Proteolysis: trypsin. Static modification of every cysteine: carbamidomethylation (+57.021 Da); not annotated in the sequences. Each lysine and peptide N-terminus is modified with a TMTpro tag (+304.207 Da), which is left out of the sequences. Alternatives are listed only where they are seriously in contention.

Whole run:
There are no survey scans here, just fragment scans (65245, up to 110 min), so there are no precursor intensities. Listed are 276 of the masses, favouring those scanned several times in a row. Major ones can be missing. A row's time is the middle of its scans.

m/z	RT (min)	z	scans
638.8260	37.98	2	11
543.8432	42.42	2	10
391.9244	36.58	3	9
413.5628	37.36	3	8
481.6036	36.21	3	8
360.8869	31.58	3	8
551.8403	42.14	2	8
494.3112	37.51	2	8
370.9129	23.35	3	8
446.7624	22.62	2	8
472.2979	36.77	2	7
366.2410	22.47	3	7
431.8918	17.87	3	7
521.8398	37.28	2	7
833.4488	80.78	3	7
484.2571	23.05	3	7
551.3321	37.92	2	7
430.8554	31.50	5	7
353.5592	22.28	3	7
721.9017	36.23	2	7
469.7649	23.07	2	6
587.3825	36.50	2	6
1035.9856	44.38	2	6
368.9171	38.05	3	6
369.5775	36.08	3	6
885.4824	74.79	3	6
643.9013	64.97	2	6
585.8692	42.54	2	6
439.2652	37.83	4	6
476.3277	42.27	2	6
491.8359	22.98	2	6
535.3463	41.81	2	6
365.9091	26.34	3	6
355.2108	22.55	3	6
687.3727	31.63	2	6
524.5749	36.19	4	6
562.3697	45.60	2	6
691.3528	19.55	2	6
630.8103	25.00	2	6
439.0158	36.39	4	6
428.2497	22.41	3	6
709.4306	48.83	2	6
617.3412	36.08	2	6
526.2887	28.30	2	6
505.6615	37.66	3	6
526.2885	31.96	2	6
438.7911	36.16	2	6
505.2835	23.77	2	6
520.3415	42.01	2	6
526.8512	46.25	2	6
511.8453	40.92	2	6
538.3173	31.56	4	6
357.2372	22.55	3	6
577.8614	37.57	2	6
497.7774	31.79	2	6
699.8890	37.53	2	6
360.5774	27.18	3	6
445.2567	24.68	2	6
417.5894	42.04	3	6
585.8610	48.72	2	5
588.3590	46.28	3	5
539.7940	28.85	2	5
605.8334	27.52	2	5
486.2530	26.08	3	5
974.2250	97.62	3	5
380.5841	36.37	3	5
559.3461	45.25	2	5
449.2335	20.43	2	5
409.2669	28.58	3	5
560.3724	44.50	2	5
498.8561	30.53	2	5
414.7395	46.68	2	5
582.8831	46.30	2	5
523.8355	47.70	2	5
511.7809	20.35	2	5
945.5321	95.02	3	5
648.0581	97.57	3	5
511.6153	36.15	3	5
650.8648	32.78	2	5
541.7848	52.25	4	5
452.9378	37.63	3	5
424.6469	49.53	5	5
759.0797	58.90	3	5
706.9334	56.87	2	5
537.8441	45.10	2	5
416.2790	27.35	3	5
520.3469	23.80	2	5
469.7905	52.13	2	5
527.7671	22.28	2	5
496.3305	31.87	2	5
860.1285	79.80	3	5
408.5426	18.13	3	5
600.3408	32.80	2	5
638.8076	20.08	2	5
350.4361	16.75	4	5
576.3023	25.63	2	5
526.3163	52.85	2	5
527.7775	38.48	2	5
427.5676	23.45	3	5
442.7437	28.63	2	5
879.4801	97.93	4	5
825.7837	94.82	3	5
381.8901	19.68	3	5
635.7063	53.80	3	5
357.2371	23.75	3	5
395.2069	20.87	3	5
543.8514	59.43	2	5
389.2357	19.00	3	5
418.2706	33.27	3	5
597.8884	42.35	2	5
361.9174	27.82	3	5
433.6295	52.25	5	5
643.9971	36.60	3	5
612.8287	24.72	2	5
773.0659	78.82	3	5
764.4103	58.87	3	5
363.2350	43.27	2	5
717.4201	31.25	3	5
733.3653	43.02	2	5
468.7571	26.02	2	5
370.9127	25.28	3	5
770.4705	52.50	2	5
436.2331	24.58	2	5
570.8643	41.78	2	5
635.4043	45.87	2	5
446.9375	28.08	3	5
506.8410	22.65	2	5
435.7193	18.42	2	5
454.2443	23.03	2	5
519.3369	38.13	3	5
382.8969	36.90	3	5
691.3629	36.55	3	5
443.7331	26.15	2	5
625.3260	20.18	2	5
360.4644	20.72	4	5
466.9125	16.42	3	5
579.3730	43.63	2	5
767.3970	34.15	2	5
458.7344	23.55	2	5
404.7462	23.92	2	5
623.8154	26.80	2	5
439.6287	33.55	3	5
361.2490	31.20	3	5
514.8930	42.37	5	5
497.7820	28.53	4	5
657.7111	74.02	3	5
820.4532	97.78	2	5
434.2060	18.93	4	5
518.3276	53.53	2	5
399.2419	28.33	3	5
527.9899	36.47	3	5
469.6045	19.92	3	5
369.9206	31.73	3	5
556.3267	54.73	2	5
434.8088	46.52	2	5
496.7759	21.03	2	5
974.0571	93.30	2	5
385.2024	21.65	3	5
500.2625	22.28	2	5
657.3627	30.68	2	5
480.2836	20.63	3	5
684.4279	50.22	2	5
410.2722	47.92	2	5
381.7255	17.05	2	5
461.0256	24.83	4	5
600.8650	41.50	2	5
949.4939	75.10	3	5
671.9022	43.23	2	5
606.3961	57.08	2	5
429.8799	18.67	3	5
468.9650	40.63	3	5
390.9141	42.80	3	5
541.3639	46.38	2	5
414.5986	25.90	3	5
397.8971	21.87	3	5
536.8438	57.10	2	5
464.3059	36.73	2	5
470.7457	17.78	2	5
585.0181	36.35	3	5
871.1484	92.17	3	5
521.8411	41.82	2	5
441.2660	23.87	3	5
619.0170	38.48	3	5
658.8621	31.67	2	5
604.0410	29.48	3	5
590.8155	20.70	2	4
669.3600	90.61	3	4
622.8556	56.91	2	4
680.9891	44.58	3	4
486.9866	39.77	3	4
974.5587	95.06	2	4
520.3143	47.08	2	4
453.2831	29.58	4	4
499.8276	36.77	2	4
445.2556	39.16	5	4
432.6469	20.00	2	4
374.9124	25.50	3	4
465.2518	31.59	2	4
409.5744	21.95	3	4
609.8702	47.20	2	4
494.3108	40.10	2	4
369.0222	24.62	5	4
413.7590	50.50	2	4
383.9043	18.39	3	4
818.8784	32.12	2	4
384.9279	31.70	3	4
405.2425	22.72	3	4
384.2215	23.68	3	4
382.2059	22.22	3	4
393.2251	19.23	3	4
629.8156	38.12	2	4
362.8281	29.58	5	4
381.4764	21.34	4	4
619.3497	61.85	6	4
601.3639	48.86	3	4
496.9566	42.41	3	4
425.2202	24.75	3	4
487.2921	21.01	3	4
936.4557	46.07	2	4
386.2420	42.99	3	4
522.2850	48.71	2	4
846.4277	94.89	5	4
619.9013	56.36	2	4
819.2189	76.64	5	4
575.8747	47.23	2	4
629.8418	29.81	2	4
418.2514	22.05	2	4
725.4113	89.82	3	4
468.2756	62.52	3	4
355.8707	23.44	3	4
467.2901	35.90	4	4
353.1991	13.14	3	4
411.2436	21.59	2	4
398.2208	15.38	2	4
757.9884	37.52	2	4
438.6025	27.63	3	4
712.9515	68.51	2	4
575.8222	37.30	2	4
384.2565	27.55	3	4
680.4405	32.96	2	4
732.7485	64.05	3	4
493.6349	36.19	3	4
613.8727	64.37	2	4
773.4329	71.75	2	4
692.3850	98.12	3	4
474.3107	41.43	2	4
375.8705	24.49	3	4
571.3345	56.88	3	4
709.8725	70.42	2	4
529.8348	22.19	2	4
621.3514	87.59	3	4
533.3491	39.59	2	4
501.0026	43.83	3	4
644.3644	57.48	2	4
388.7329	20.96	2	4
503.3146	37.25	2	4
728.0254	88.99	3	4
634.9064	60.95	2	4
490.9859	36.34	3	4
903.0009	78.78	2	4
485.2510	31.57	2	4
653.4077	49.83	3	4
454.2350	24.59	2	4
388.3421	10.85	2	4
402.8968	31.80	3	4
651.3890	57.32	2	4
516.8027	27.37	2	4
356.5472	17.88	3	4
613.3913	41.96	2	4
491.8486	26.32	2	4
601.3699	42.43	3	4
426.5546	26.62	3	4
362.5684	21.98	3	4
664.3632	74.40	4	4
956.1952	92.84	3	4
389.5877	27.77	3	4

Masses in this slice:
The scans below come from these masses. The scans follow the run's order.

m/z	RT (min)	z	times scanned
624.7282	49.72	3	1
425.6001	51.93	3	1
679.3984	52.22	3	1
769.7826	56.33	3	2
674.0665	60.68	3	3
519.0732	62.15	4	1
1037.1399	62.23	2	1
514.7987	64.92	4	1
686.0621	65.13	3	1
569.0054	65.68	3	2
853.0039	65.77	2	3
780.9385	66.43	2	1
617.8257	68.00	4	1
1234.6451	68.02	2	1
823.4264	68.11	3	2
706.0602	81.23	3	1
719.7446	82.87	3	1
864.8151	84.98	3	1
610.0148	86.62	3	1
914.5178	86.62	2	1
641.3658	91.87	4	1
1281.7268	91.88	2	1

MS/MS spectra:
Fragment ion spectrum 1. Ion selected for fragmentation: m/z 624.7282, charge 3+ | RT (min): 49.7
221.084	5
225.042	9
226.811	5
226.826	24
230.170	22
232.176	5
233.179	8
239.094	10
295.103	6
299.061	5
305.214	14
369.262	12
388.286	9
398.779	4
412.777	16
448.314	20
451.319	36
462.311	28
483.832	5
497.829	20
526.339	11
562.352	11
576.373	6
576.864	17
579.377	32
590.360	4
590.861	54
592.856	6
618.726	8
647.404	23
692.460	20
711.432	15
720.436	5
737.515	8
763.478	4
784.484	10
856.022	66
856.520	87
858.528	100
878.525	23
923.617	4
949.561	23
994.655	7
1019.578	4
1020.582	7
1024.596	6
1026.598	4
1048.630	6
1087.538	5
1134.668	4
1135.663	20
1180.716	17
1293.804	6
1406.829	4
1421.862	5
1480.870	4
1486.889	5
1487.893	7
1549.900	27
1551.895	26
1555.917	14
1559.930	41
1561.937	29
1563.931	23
Peptide: KSVAGEIQK
Posterior probability: 0.99
Identified fragments: 451.32 y1; 579.38 y2; 692.46 y3; 878.53 y5; 949.56 y6; 1048.63 y7; 1135.66 y8; 737.52 b1; 369.26 b1^2; 412.78 b2^2; 923.62 b3; 462.31 b3^2; 994.66 b4; 497.83 b4^2; 526.34 b5^2; 1180.72 b6; 590.86 b6^2; 1293.80 b7; 647.40 b7^2; 1421.86 b8; 711.43 b8^2; 562.35 y2-NH3; 618.73 p-H2O^3; 305.21 cleaved tag

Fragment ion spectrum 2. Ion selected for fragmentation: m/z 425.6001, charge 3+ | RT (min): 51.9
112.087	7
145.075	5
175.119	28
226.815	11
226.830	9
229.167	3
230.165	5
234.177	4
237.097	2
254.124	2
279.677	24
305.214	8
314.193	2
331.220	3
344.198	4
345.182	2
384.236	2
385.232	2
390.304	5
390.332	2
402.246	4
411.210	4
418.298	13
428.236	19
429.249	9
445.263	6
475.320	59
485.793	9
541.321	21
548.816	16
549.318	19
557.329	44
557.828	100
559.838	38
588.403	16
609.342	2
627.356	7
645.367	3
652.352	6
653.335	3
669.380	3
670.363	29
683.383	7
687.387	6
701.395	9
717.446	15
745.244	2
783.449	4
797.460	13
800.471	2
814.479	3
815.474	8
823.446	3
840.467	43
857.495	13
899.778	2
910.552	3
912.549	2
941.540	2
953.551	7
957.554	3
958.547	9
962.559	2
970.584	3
Peptide: LGIEINRR
Posterior probability: 0.99
Identified fragments: 175.12 y1; 331.22 y2; 445.26 y3; 279.68 y4^2; 687.39 y5; 344.20 y5^2; 800.47 y6; 857.50 y7; 429.25 y7^2; 418.30 b1; 475.32 b2; 588.40 b3; 717.45 b4; 314.19 y2-NH3; 428.24 y3-NH3; 541.32 y4-NH3; 669.38 y5-H2O; 670.36 y5-NH3; 783.45 y6-NH3; 840.47 y7-NH3; 390.30 a1; 384.24 internal-INR; 112.09 R-NH3 immonium; 305.21 cleaved tag

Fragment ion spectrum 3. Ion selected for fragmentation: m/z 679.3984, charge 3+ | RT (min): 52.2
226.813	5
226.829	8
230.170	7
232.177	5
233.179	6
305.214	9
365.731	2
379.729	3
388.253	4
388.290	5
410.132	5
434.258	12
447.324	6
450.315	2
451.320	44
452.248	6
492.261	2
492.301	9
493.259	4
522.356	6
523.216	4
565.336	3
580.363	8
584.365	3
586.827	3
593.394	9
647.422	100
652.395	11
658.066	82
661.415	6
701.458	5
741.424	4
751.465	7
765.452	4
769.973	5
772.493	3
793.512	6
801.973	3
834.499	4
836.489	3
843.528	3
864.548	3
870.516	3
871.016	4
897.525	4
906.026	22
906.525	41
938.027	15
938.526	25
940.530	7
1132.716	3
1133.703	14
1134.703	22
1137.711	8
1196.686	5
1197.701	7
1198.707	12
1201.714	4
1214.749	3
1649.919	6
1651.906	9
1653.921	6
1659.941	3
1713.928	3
Peptide: EPARPM(ox)VAIVGGSK
Posterior probability: 0.90
Identified fragments: 451.32 y1; 652.40 y4; 751.47 y5; 864.55 y6; 801.97 y13^2; 434.26 b1; 379.73 b4^2; 586.83 b8^2; 1214.75 y10-CH4SO; 769.97 y13-CH4SO^2; 741.42 b4-NH3; 493.26 b6-NH3^2; 658.07 p-CH4SO^3; 305.21 cleaved tag

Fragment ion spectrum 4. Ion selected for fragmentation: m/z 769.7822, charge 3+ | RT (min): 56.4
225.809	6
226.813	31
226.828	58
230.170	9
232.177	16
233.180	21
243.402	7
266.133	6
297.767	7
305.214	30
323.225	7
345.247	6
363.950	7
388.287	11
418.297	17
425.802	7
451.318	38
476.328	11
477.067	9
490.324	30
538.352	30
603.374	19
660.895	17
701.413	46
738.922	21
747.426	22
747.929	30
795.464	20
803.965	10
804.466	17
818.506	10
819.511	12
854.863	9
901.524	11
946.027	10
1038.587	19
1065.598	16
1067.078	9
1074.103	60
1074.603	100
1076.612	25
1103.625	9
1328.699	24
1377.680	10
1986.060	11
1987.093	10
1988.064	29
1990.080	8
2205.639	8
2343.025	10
Peptide: LKEPENSSIYSK
Posterior probability: 0.99
Identified fragments: 451.32 y1; 538.35 y2; 701.41 y3; 901.52 y5; 1328.70 y9; 418.30 b1; 425.80 b2^2; 490.32 b3^2; 603.37 b5^2; 747.43 b8^2; 803.97 b9^2; 305.21 cleaved tag; 747.93 b8^2 iso1; 804.47 b9^2 iso1

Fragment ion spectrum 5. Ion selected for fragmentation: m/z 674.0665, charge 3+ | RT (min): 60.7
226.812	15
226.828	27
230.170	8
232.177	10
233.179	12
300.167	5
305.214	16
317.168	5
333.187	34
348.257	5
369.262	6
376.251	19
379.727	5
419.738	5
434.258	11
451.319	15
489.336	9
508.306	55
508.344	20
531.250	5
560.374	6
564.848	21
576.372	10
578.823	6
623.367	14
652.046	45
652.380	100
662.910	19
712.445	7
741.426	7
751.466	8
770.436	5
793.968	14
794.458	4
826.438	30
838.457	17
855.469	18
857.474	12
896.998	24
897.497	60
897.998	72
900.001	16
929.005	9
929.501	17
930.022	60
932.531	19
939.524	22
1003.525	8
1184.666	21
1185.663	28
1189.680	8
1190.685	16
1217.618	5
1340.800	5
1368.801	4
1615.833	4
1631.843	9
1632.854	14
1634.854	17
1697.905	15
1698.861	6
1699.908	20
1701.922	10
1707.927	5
Compared with scan 3, this peptide measures about 16.00 Da lighter. Shared peaks include scan 3's b1, b4^2, y1 and y5. Shifted by that mass, divided by the ion's charge: scan 3's b8^2 to 578.82, y13^2 to 793.97.
Peptide: EPARPMVAIVGGSK
Posterior probability: 0.90
Identified fragments: 451.32 y1; 751.47 y5; 793.97 y13^2; 434.26 b1; 379.73 b4^2; 578.82 b8^2; 1368.80 b10; 623.37 y10-NH3^2; 741.43 b4-NH3; 419.74 b5-NH3^2; 1340.80 a10; 305.21 cleaved tag

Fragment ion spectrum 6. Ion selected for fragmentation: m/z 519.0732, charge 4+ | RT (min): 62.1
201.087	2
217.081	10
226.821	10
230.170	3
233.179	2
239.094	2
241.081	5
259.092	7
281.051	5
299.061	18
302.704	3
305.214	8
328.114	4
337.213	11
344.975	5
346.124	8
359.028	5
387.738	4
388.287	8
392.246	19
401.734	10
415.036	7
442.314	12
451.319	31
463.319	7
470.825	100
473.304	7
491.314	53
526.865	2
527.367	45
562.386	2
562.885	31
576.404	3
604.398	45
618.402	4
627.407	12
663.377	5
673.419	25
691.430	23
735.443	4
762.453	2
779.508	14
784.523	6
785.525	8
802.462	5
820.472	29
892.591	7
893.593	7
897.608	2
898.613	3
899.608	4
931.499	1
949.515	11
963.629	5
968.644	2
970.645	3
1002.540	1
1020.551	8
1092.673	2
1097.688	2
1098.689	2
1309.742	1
Peptide: SVLSEEALGKK
Posterior probability: 0.99
Identified fragments: 451.32 y1; 442.31 y2^2; 470.83 y3^2; 527.37 y4^2; 562.89 y5^2; 627.41 y6^2; 735.44 y8^2; 392.25 b1; 491.31 b2; 604.40 b3; 691.43 b4; 820.47 b5; 949.52 b6; 1020.55 b7; 618.40 y6-H2O^2; 473.30 b2-H2O; 673.42 b4-H2O; 802.46 b5-H2O; 931.50 b6-H2O; 1002.54 b7-H2O; 463.32 a2; 576.40 a3; 201.09 internal-EA; 217.08 internal-SE; 241.08 internal-EE-H2O; 259.09 internal-EE; 328.11 internal-SEE-H2O; 346.12 internal-SEE; 305.21 cleaved tag

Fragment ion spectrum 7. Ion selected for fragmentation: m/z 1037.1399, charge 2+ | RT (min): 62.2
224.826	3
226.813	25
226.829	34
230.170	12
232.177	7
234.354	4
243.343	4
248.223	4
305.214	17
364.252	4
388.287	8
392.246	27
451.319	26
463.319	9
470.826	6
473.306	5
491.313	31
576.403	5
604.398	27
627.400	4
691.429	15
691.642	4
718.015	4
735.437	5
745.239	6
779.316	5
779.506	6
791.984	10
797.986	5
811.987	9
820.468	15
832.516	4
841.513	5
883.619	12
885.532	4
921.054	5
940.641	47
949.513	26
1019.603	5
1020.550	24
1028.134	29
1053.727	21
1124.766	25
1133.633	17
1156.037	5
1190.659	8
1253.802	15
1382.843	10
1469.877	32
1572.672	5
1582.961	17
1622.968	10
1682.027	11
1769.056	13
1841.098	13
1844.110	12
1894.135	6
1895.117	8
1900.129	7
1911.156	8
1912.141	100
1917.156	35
Same neutral mass as scan 6, at another charge and at about the same time. The peaks in common include scan 6's b3, b4, b5, b6, b7, y1, y6^2 and y8^2.
Peptide: SVLSEEALGKK
Posterior probability: 0.99
Identified fragments: 451.32 y1; 883.62 y2; 940.64 y3; 1053.73 y4; 1124.77 y5; 1253.80 y6; 627.40 y6^2; 1382.84 y7; 1469.88 y8; 735.44 y8^2; 1582.96 y9; 791.98 y9^2; 1682.03 y10; 841.51 y10^2; 392.25 b1; 491.31 b2; 604.40 b3; 691.43 b4; 820.47 b5; 949.51 b6; 1020.55 b7; 1133.63 b8; 1190.66 b9; 1622.97 b10; 811.99 b10^2; 832.52 y10-H2O^2; 473.31 b2-H2O; 364.25 a1; 463.32 a2; 576.40 a3; 1028.13 p-H2O^2; 305.21 cleaved tag

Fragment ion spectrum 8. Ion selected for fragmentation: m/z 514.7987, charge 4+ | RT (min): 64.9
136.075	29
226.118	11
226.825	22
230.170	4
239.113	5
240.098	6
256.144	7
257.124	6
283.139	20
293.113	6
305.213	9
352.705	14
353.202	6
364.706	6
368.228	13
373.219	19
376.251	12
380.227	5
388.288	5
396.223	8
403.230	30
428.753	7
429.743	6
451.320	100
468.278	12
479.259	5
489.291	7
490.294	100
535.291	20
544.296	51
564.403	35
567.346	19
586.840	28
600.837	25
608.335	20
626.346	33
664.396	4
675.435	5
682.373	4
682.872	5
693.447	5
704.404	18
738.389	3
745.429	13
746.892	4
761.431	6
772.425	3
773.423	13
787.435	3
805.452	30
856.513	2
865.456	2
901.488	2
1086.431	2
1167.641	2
Peptide: YVHTPQGIYELK
Posterior probability: 0.99
Identified fragments: 451.32 y1; 564.40 y2; 693.45 y3; 856.51 y4; 468.28 b1; 567.35 b2; 704.40 b3; 352.71 b3^2; 805.45 b4; 403.23 b4^2; 544.30 b7^2; 600.84 b8^2; 682.37 b9^2; 746.89 b10^2; 675.44 y3-H2O; 787.44 b4-H2O; 535.29 b7-H2O^2; 226.12 internal-PQ; 239.11 internal-HT; 283.14 internal-PQG; 293.11 internal-YE; 396.22 internal-PQGI; 136.08 Y immonium; 305.21 cleaved tag; 682.87 b9^2 iso1

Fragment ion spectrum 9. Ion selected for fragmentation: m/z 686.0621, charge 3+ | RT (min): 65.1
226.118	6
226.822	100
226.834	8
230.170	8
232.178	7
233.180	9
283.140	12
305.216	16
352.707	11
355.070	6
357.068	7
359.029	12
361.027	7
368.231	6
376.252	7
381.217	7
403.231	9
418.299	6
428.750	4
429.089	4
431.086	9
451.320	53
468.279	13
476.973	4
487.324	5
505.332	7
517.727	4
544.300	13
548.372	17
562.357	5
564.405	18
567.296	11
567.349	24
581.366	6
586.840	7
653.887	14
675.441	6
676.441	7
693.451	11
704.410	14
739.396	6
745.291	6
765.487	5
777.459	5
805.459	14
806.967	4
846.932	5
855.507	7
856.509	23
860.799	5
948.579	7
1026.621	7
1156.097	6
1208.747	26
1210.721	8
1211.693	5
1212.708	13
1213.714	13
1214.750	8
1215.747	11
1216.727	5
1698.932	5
The same neutral mass as scan 8, in a different charge state and at about the same time. Shared peaks include scan 8's b3^2, b4, b4^2, b7^2, y1, y2, y3 and y4.
Peptide: YVHTPQGIYELK
Posterior probability: 0.99
Identified fragments: 451.32 y1; 564.41 y2; 693.45 y3; 856.51 y4; 1026.62 y6; 468.28 b1; 567.35 b2; 704.41 b3; 352.71 b3^2; 805.46 b4; 403.23 b4^2; 544.30 b7^2; 675.44 y3-H2O; 777.46 a4; 283.14 internal-PQG; 305.22 cleaved tag

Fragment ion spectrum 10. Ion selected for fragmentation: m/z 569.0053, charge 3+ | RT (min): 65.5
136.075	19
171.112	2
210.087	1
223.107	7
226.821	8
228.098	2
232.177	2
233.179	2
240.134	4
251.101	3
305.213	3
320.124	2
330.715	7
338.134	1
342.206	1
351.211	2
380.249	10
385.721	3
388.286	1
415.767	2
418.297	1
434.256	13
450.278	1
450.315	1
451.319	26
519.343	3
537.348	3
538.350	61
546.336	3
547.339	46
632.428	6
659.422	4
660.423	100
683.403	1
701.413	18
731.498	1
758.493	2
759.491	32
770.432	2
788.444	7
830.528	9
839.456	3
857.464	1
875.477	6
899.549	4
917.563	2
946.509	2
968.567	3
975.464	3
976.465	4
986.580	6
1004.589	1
Peptide: ELIVASSYSK
Posterior probability: 0.99
Identified fragments: 451.32 y1; 538.35 y2; 701.41 y3; 351.21 y3^2; 788.44 y4; 875.48 y5; 946.51 y6; 434.26 b1; 547.34 b2; 660.42 b3; 759.49 b4; 830.53 b5; 917.56 b6; 1004.59 b7; 683.40 y3-H2O; 342.21 y3-H2O^2; 770.43 y4-H2O; 385.72 y4-H2O^2; 857.46 y5-H2O; 899.55 b6-H2O; 986.58 b7-H2O; 519.34 a2; 632.43 a3; 731.50 a4; 171.11 internal-VA; 223.11 internal-SY-CO; 251.10 internal-SY; 320.12 internal-SSY-H2O; 338.13 internal-SSY; 136.08 Y immonium; 305.21 cleaved tag

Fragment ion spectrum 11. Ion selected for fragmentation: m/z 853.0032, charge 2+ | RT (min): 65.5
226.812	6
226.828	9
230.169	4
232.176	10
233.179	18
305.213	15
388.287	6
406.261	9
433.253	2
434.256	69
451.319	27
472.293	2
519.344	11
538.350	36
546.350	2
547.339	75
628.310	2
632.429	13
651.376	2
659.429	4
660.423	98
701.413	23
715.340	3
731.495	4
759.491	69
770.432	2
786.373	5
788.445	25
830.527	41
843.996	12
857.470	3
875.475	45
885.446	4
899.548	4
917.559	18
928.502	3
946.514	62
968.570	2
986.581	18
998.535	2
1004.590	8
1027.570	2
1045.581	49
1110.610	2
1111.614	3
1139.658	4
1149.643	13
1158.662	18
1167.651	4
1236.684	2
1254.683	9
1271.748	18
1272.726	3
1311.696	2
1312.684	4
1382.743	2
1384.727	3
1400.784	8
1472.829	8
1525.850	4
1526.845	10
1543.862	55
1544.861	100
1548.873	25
The same neutral mass as scan 10, at another charge and at about the same time. Recurring here: that scan's b6, b7, y1, y2, y3, y4, y5 and y6.
Peptide: ELIVASSYSK
Posterior probability: 0.99
Identified fragments: 451.32 y1; 538.35 y2; 701.41 y3; 788.45 y4; 875.48 y5; 946.51 y6; 1045.58 y7; 1158.66 y8; 1271.75 y9; 434.26 b1; 547.34 b2; 660.42 b3; 759.49 b4; 830.53 b5; 917.56 b6; 1004.59 b7; 1167.65 b8; 1254.68 b9; 770.43 y4-H2O; 857.47 y5-H2O; 928.50 y6-H2O; 1027.57 y7-H2O; 899.55 b6-H2O; 986.58 b7-H2O; 1149.64 b8-H2O; 1236.68 b9-H2O; 406.26 a1; 519.34 a2; 632.43 a3; 731.50 a4; 1139.66 a8; 844.00 p-H2O^2; 305.21 cleaved tag

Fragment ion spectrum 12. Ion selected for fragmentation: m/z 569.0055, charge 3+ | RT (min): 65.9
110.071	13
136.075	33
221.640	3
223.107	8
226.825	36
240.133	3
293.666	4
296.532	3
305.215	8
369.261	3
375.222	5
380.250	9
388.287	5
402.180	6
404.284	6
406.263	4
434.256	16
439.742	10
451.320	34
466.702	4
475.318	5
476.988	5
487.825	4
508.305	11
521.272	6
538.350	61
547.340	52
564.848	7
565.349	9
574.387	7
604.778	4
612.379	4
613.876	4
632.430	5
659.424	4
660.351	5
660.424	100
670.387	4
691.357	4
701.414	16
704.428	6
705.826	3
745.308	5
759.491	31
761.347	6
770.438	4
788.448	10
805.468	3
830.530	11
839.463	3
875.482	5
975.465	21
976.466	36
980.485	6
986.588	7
Same precursor as scan 10 and at about the same time. The peaks in common include that scan's b3, b4, b5, y1, y2, y3, y4 and y5.
Peptide: ELIVASSYSK
Posterior probability: 0.99
Identified fragments: 451.32 y1; 538.35 y2; 701.41 y3; 788.45 y4; 875.48 y5; 434.26 b1; 547.34 b2; 660.42 b3; 759.49 b4; 830.53 b5; 770.44 y4-H2O; 986.59 b7-H2O; 406.26 a1; 632.43 a3; 136.08 Y immonium; 305.22 cleaved tag

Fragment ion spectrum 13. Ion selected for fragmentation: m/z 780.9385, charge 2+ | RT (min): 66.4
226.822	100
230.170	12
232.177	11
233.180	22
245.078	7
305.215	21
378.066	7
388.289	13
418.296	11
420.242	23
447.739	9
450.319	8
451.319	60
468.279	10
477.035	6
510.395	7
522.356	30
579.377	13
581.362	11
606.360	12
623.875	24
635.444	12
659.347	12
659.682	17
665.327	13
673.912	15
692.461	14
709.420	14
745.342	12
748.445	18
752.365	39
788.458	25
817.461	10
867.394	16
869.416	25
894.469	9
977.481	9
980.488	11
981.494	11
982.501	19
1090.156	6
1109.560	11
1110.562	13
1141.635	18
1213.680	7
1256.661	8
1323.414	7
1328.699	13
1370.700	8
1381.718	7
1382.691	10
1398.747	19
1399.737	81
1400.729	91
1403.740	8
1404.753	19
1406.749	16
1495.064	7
Peptide: DMGGGFLQK
Posterior probability: 0.99
Identified fragments: 451.32 y1; 579.38 y2; 692.46 y3; 1141.64 y8; 420.24 b1; 665.33 b4; 869.42 b6; 982.50 b7; 1110.56 b8; 305.22 cleaved tag

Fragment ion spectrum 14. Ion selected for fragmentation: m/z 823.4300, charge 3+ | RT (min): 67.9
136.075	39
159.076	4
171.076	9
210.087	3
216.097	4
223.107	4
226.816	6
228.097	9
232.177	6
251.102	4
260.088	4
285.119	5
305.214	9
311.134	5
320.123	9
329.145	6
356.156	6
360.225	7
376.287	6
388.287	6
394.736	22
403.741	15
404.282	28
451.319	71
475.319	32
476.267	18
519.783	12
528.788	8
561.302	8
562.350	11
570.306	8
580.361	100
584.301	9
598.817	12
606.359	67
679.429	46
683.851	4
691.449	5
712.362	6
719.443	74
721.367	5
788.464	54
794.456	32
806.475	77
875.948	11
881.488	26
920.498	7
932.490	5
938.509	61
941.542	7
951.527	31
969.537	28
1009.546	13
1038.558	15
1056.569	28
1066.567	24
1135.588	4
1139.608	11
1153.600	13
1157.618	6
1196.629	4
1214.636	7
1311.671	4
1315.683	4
Peptide: VAMLSYSTGTSGAGSDVEK
Posterior probability: 0.99
Identified fragments: 451.32 y1; 580.36 y2; 679.43 y3; 794.46 y4; 881.49 y5; 938.51 y6; 1009.55 y7; 1066.57 y8; 1153.60 y9; 1311.67 y11; 404.28 b1; 475.32 b2; 606.36 b3; 719.44 b4; 806.48 b5; 969.54 b6; 1056.57 b7; 1157.62 b8; 1214.64 b9; 1315.68 b10; 562.35 y2-H2O; 920.50 y6-H2O; 1135.59 y9-H2O; 788.46 b5-H2O; 951.53 b6-H2O; 1038.56 b7-H2O; 1139.61 b8-H2O; 1196.63 b9-H2O; 376.29 a1; 691.45 a4; 941.54 a6; 159.08 internal-TG; 216.10 internal-SGA; 223.11 internal-SY-CO; 251.10 internal-SY; 260.09 internal-GSD; 136.08 Y immonium; 305.21 cleaved tag

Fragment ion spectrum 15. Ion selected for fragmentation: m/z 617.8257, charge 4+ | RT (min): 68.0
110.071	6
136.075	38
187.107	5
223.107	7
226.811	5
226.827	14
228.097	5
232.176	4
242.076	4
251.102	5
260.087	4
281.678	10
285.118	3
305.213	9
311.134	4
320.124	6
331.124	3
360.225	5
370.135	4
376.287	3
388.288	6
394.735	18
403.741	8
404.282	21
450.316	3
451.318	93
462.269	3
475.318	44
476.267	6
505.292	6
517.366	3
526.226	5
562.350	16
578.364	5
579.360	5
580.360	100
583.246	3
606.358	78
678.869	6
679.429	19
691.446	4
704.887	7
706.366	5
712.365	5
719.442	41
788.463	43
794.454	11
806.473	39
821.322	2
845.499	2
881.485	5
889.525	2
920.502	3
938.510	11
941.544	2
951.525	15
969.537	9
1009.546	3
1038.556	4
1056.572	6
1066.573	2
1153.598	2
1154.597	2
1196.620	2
Same neutral mass as scan 14, in a different charge state and at about the same time. Shared peaks include that scan's y2, y3, y4, y5, y6, y7, y8 and y9.
Peptide: VAMLSYSTGTSGAGSDVEK
Posterior probability: 0.99
Identified fragments: 451.32 y1; 580.36 y2; 679.43 y3; 794.45 y4; 881.49 y5; 938.51 y6; 1009.55 y7; 1066.57 y8; 1153.60 y9; 404.28 b1; 475.32 b2; 606.36 b3; 719.44 b4; 806.47 b5; 969.54 b6; 1056.57 b7; 562.35 y2-H2O; 281.68 y2-H2O^2; 920.50 y6-H2O; 788.46 b5-H2O; 951.53 b6-H2O; 1038.56 b7-H2O; 1196.62 b9-H2O; 376.29 a1; 578.36 a3; 691.45 a4; 941.54 a6; 223.11 internal-SY-CO; 242.08 internal-GSD-H2O; 251.10 internal-SY; 260.09 internal-GSD; 331.12 internal-AGSD; 136.08 Y immonium; 305.21 cleaved tag; 1154.60 y9 iso1

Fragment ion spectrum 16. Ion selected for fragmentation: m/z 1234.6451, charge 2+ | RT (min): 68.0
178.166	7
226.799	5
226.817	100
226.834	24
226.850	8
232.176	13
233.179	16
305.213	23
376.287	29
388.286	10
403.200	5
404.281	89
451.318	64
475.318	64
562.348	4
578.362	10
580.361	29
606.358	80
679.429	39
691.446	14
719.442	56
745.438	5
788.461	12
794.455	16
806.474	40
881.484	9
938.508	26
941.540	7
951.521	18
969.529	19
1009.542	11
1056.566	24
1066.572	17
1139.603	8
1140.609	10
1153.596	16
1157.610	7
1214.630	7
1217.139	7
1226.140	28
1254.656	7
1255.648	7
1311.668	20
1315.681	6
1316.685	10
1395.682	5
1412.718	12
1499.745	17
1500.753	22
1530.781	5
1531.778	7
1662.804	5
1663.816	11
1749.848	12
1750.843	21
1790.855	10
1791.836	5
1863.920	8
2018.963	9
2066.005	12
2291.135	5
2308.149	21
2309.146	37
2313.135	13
Same neutral mass as scan 15, at another charge and at about the same time. The peaks in common include scan 15's y2, y3, y4, y5, y6, y7, y8 and y9.
Peptide: VAMLSYSTGTSGAGSDVEK
Posterior probability: 0.99
Identified fragments: 451.32 y1; 580.36 y2; 679.43 y3; 794.46 y4; 881.48 y5; 938.51 y6; 1009.54 y7; 1066.57 y8; 1153.60 y9; 1254.66 y10; 1311.67 y11; 1412.72 y12; 1499.75 y13; 1662.80 y14; 1749.85 y15; 404.28 b1; 475.32 b2; 606.36 b3; 719.44 b4; 806.47 b5; 969.53 b6; 1056.57 b7; 1157.61 b8; 1214.63 b9; 1315.68 b10; 1530.78 b13; 562.35 y2-H2O; 1395.68 y12-NH3; 788.46 b5-H2O; 951.52 b6-H2O; 1139.60 b8-H2O; 376.29 a1; 578.36 a3; 691.45 a4; 941.54 a6; 1226.14 p-NH3^2; 403.20 internal-AMLS; 305.21 cleaved tag; 1140.61 b8-H2O iso1; 1500.75 y13 iso1; 1531.78 b13 iso1; 1750.84 y15 iso1

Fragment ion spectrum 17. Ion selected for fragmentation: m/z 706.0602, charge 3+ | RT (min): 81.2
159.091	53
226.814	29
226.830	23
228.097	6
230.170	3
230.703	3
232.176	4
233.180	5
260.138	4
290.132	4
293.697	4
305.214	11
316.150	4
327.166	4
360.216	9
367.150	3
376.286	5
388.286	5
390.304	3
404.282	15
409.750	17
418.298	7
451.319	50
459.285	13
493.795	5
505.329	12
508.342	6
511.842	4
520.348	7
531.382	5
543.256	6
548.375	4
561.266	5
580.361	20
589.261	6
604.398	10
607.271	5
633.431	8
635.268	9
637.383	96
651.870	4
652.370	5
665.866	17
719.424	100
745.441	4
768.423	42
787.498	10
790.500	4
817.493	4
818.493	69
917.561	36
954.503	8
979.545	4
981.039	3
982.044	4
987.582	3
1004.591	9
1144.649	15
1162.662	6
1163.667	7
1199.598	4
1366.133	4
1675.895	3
Peptide: VTVDVVSGTWMGEK
Posterior probability: 0.99
Identified fragments: 451.32 y1; 580.36 y2; 637.38 y3; 768.42 y4; 954.50 y5; 1199.60 y8; 404.28 b1; 505.33 b2; 604.40 b3; 719.42 b4; 818.49 b5; 917.56 b6; 1004.59 b7; 1162.66 b9; 1144.65 b9-H2O; 376.29 a1; 790.50 a5; 316.15 internal-TVD; 159.09 W immonium; 305.21 cleaved tag; 1163.67 b9 iso1

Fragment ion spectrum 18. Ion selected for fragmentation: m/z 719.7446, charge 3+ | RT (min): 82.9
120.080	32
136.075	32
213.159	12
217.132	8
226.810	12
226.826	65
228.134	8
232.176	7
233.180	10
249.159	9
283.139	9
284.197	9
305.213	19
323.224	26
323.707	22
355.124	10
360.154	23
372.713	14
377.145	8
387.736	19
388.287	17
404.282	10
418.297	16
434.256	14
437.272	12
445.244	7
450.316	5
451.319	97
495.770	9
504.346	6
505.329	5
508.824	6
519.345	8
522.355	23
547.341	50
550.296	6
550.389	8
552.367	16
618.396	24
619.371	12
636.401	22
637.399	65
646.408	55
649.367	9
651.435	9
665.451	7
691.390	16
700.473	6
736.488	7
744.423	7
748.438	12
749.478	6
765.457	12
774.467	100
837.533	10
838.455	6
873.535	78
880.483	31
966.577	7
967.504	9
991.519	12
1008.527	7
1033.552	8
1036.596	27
Peptide: ELVQVYLQN(deam)QWK
Posterior probability: 0.98
Identified fragments: 451.32 y1; 637.40 y2; 765.46 y3; 880.48 y4; 434.26 b1; 547.34 b2; 646.41 b3; 774.47 b4; 873.54 b5; 1036.60 b6; 991.52 y5-NH3; 519.35 a2; 213.16 internal-LV; 228.13 internal-VQ; 136.08 Y immonium; 305.21 cleaved tag

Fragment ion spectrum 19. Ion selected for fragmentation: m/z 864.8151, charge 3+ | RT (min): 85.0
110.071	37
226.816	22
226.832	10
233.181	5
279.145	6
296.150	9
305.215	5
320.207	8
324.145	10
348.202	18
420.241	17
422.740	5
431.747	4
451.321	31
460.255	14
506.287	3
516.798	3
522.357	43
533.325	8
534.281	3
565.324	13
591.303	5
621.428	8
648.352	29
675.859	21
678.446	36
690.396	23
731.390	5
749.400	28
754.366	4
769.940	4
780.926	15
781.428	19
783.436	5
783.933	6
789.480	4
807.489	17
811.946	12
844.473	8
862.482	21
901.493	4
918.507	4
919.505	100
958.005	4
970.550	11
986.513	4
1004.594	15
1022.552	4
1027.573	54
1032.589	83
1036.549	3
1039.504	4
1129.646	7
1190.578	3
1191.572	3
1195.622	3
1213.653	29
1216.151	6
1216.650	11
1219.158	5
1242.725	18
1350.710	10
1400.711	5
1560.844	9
Peptide: DIDTIGIPIHWGYEGVAK
Posterior probability: 0.99
Identified fragments: 451.32 y1; 522.36 y2; 621.43 y3; 678.45 y4; 807.49 y5; 970.55 y6; 1027.57 y7; 1213.65 y8; 1350.71 y9; 675.86 y9^2; 1560.84 y11; 780.93 y11^2; 420.24 b1; 533.33 b2; 648.35 b3; 749.40 b4; 862.48 b5; 919.51 b6; 1032.59 b7; 1129.65 b8; 1242.73 b9; 690.40 b10^2; 783.44 b11^2; 811.95 b12^2; 958.01 b14^2; 986.51 b15^2; 789.48 y5-H2O; 731.39 b4-H2O; 844.47 b5-H2O; 901.49 b6-H2O; 1004.59 a7; 296.15 internal-HW-CO; 324.15 internal-HW; 348.20 internal-PIH; 534.28 internal-PIHW; 591.30 internal-PIHWG; 754.37 internal-PIHWGY; 110.07 H immonium; 305.22 cleaved tag; 781.43 y11^2 iso1; 783.93 b11^2 iso1

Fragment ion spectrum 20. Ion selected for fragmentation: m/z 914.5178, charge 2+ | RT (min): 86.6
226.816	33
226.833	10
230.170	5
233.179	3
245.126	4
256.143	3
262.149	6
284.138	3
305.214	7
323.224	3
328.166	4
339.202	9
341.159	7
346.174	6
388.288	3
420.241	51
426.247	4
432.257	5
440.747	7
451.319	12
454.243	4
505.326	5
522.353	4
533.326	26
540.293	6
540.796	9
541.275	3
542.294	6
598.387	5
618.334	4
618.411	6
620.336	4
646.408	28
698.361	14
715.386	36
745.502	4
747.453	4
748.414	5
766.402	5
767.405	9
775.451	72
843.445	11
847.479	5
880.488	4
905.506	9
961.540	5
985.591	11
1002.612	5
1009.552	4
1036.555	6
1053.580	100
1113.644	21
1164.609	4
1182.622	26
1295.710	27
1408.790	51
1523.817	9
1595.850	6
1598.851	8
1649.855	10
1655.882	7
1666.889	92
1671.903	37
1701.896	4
Peptide: DLLEPLQPWGISR
Posterior probability: 0.99
Identified fragments: 262.15 y2; 432.26 y4; 618.33 y5; 715.39 y6; 843.45 y7; 1053.58 y9; 1182.62 y10; 1295.71 y11; 1408.79 y12; 420.24 b1; 533.33 b2; 646.41 b3; 775.45 b4; 985.59 b6; 1113.64 b7; 245.13 y2-NH3; 698.36 y6-NH3; 1036.56 y9-NH3; 1164.61 y10-H2O; 505.33 a2; 618.41 a3; 747.45 a4; 905.51 p-H2O^2; 256.14 internal-PW-CO; 284.14 internal-PW; 339.20 internal-PLQ; 341.16 internal-PWG; 454.24 internal-PWGI; 541.28 internal-PWGIS; 305.21 cleaved tag

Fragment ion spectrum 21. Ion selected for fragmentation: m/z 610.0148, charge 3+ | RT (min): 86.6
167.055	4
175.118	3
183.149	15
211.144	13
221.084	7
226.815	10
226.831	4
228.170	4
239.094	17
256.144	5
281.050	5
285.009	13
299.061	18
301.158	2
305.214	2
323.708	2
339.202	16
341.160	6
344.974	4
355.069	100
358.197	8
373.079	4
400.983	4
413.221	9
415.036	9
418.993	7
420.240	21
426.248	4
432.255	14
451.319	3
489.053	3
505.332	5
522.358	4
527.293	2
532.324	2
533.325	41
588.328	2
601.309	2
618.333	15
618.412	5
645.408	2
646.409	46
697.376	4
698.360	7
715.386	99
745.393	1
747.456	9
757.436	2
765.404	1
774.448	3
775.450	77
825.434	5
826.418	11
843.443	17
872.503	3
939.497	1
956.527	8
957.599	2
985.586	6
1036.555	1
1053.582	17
Same neutral mass as scan 20, at another charge and at about the same time. Recurring here: that scan's b3, b4, b6, y4, y5, y6, y7 and y9.
Peptide: DLLEPLQPWGISR
Posterior probability: 0.99
Identified fragments: 175.12 y1; 432.26 y4; 618.33 y5; 715.39 y6; 358.20 y6^2; 843.44 y7; 956.53 y8; 1053.58 y9; 527.29 y9^2; 420.24 b1; 533.33 b2; 646.41 b3; 775.45 b4; 872.50 b5; 985.59 b6; 601.31 y5-NH3; 301.16 y5-NH3^2; 697.38 y6-H2O; 698.36 y6-NH3; 825.43 y7-H2O; 826.42 y7-NH3; 413.22 y7-H2O^2; 939.50 y8-NH3; 1036.56 y9-NH3; 757.44 b4-H2O; 505.33 a2; 618.41 a3; 747.46 a4; 183.15 internal-PL-CO; 211.14 internal-PL; 339.20 internal-PLQ; 341.16 internal-PWG; 305.21 cleaved tag

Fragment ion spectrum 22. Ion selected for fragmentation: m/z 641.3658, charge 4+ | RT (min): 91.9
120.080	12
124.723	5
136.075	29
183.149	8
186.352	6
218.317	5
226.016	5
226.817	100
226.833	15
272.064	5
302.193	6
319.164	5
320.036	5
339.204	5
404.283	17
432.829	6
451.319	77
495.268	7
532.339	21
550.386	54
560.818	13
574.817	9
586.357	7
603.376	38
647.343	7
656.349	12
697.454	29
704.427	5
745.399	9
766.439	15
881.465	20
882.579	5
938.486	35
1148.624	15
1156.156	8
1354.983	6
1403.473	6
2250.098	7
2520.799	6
Peptide: VQAYDGPIYIADAALFVK
Posterior probability: 0.99
Identified fragments: 451.32 y1; 550.39 y2; 697.45 y3; 404.28 b1; 532.34 b2; 603.38 b3; 766.44 b4; 881.47 b5; 938.49 b6; 1148.62 b8; 120.08 F immonium; 136.08 Y immonium

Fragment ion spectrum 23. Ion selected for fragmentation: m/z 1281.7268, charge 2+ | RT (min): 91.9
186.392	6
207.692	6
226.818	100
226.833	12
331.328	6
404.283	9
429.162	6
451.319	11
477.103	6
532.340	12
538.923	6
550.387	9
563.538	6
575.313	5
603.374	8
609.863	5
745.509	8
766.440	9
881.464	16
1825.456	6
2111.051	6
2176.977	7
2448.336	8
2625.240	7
The same neutral mass as scan 22, at another charge and at about the same time. Recurring here: that scan's b1, b2, b3, b4, b5, y1 and y2.
Peptide: VQAYDGPIYIADAALFVK
Posterior probability: 0.90
Identified fragments: 451.32 y1; 550.39 y2; 404.28 b1; 532.34 b2; 603.37 b3; 766.44 b4; 881.46 b5

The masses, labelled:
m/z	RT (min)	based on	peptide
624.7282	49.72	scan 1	KSVAGEIQK
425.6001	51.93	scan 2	LGIEINRR
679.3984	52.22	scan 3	EPARPM(ox)VAIVGGSK
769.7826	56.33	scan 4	LKEPENSSIYSK
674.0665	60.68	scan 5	EPARPMVAIVGGSK
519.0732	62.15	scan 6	SVLSEEALGKK
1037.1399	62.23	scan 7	SVLSEEALGKK
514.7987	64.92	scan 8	YVHTPQGIYELK
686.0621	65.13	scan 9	YVHTPQGIYELK
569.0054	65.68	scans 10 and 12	ELIVASSYSK
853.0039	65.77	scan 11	ELIVASSYSK
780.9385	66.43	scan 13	DMGGGFLQK
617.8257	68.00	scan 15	VAMLSYSTGTSGAGSDVEK
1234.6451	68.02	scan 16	VAMLSYSTGTSGAGSDVEK
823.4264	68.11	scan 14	VAMLSYSTGTSGAGSDVEK
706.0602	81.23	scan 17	VTVDVVSGTWMGEK
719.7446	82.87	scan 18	ELVQVYLQN(deam)QWK
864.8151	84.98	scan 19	DIDTIGIPIHWGYEGVAK
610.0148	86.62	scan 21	DLLEPLQPWGISR
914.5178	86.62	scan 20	DLLEPLQPWGISR
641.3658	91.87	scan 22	VQAYDGPIYIADAALFVK
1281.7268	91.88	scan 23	VQAYDGPIYIADAALFVK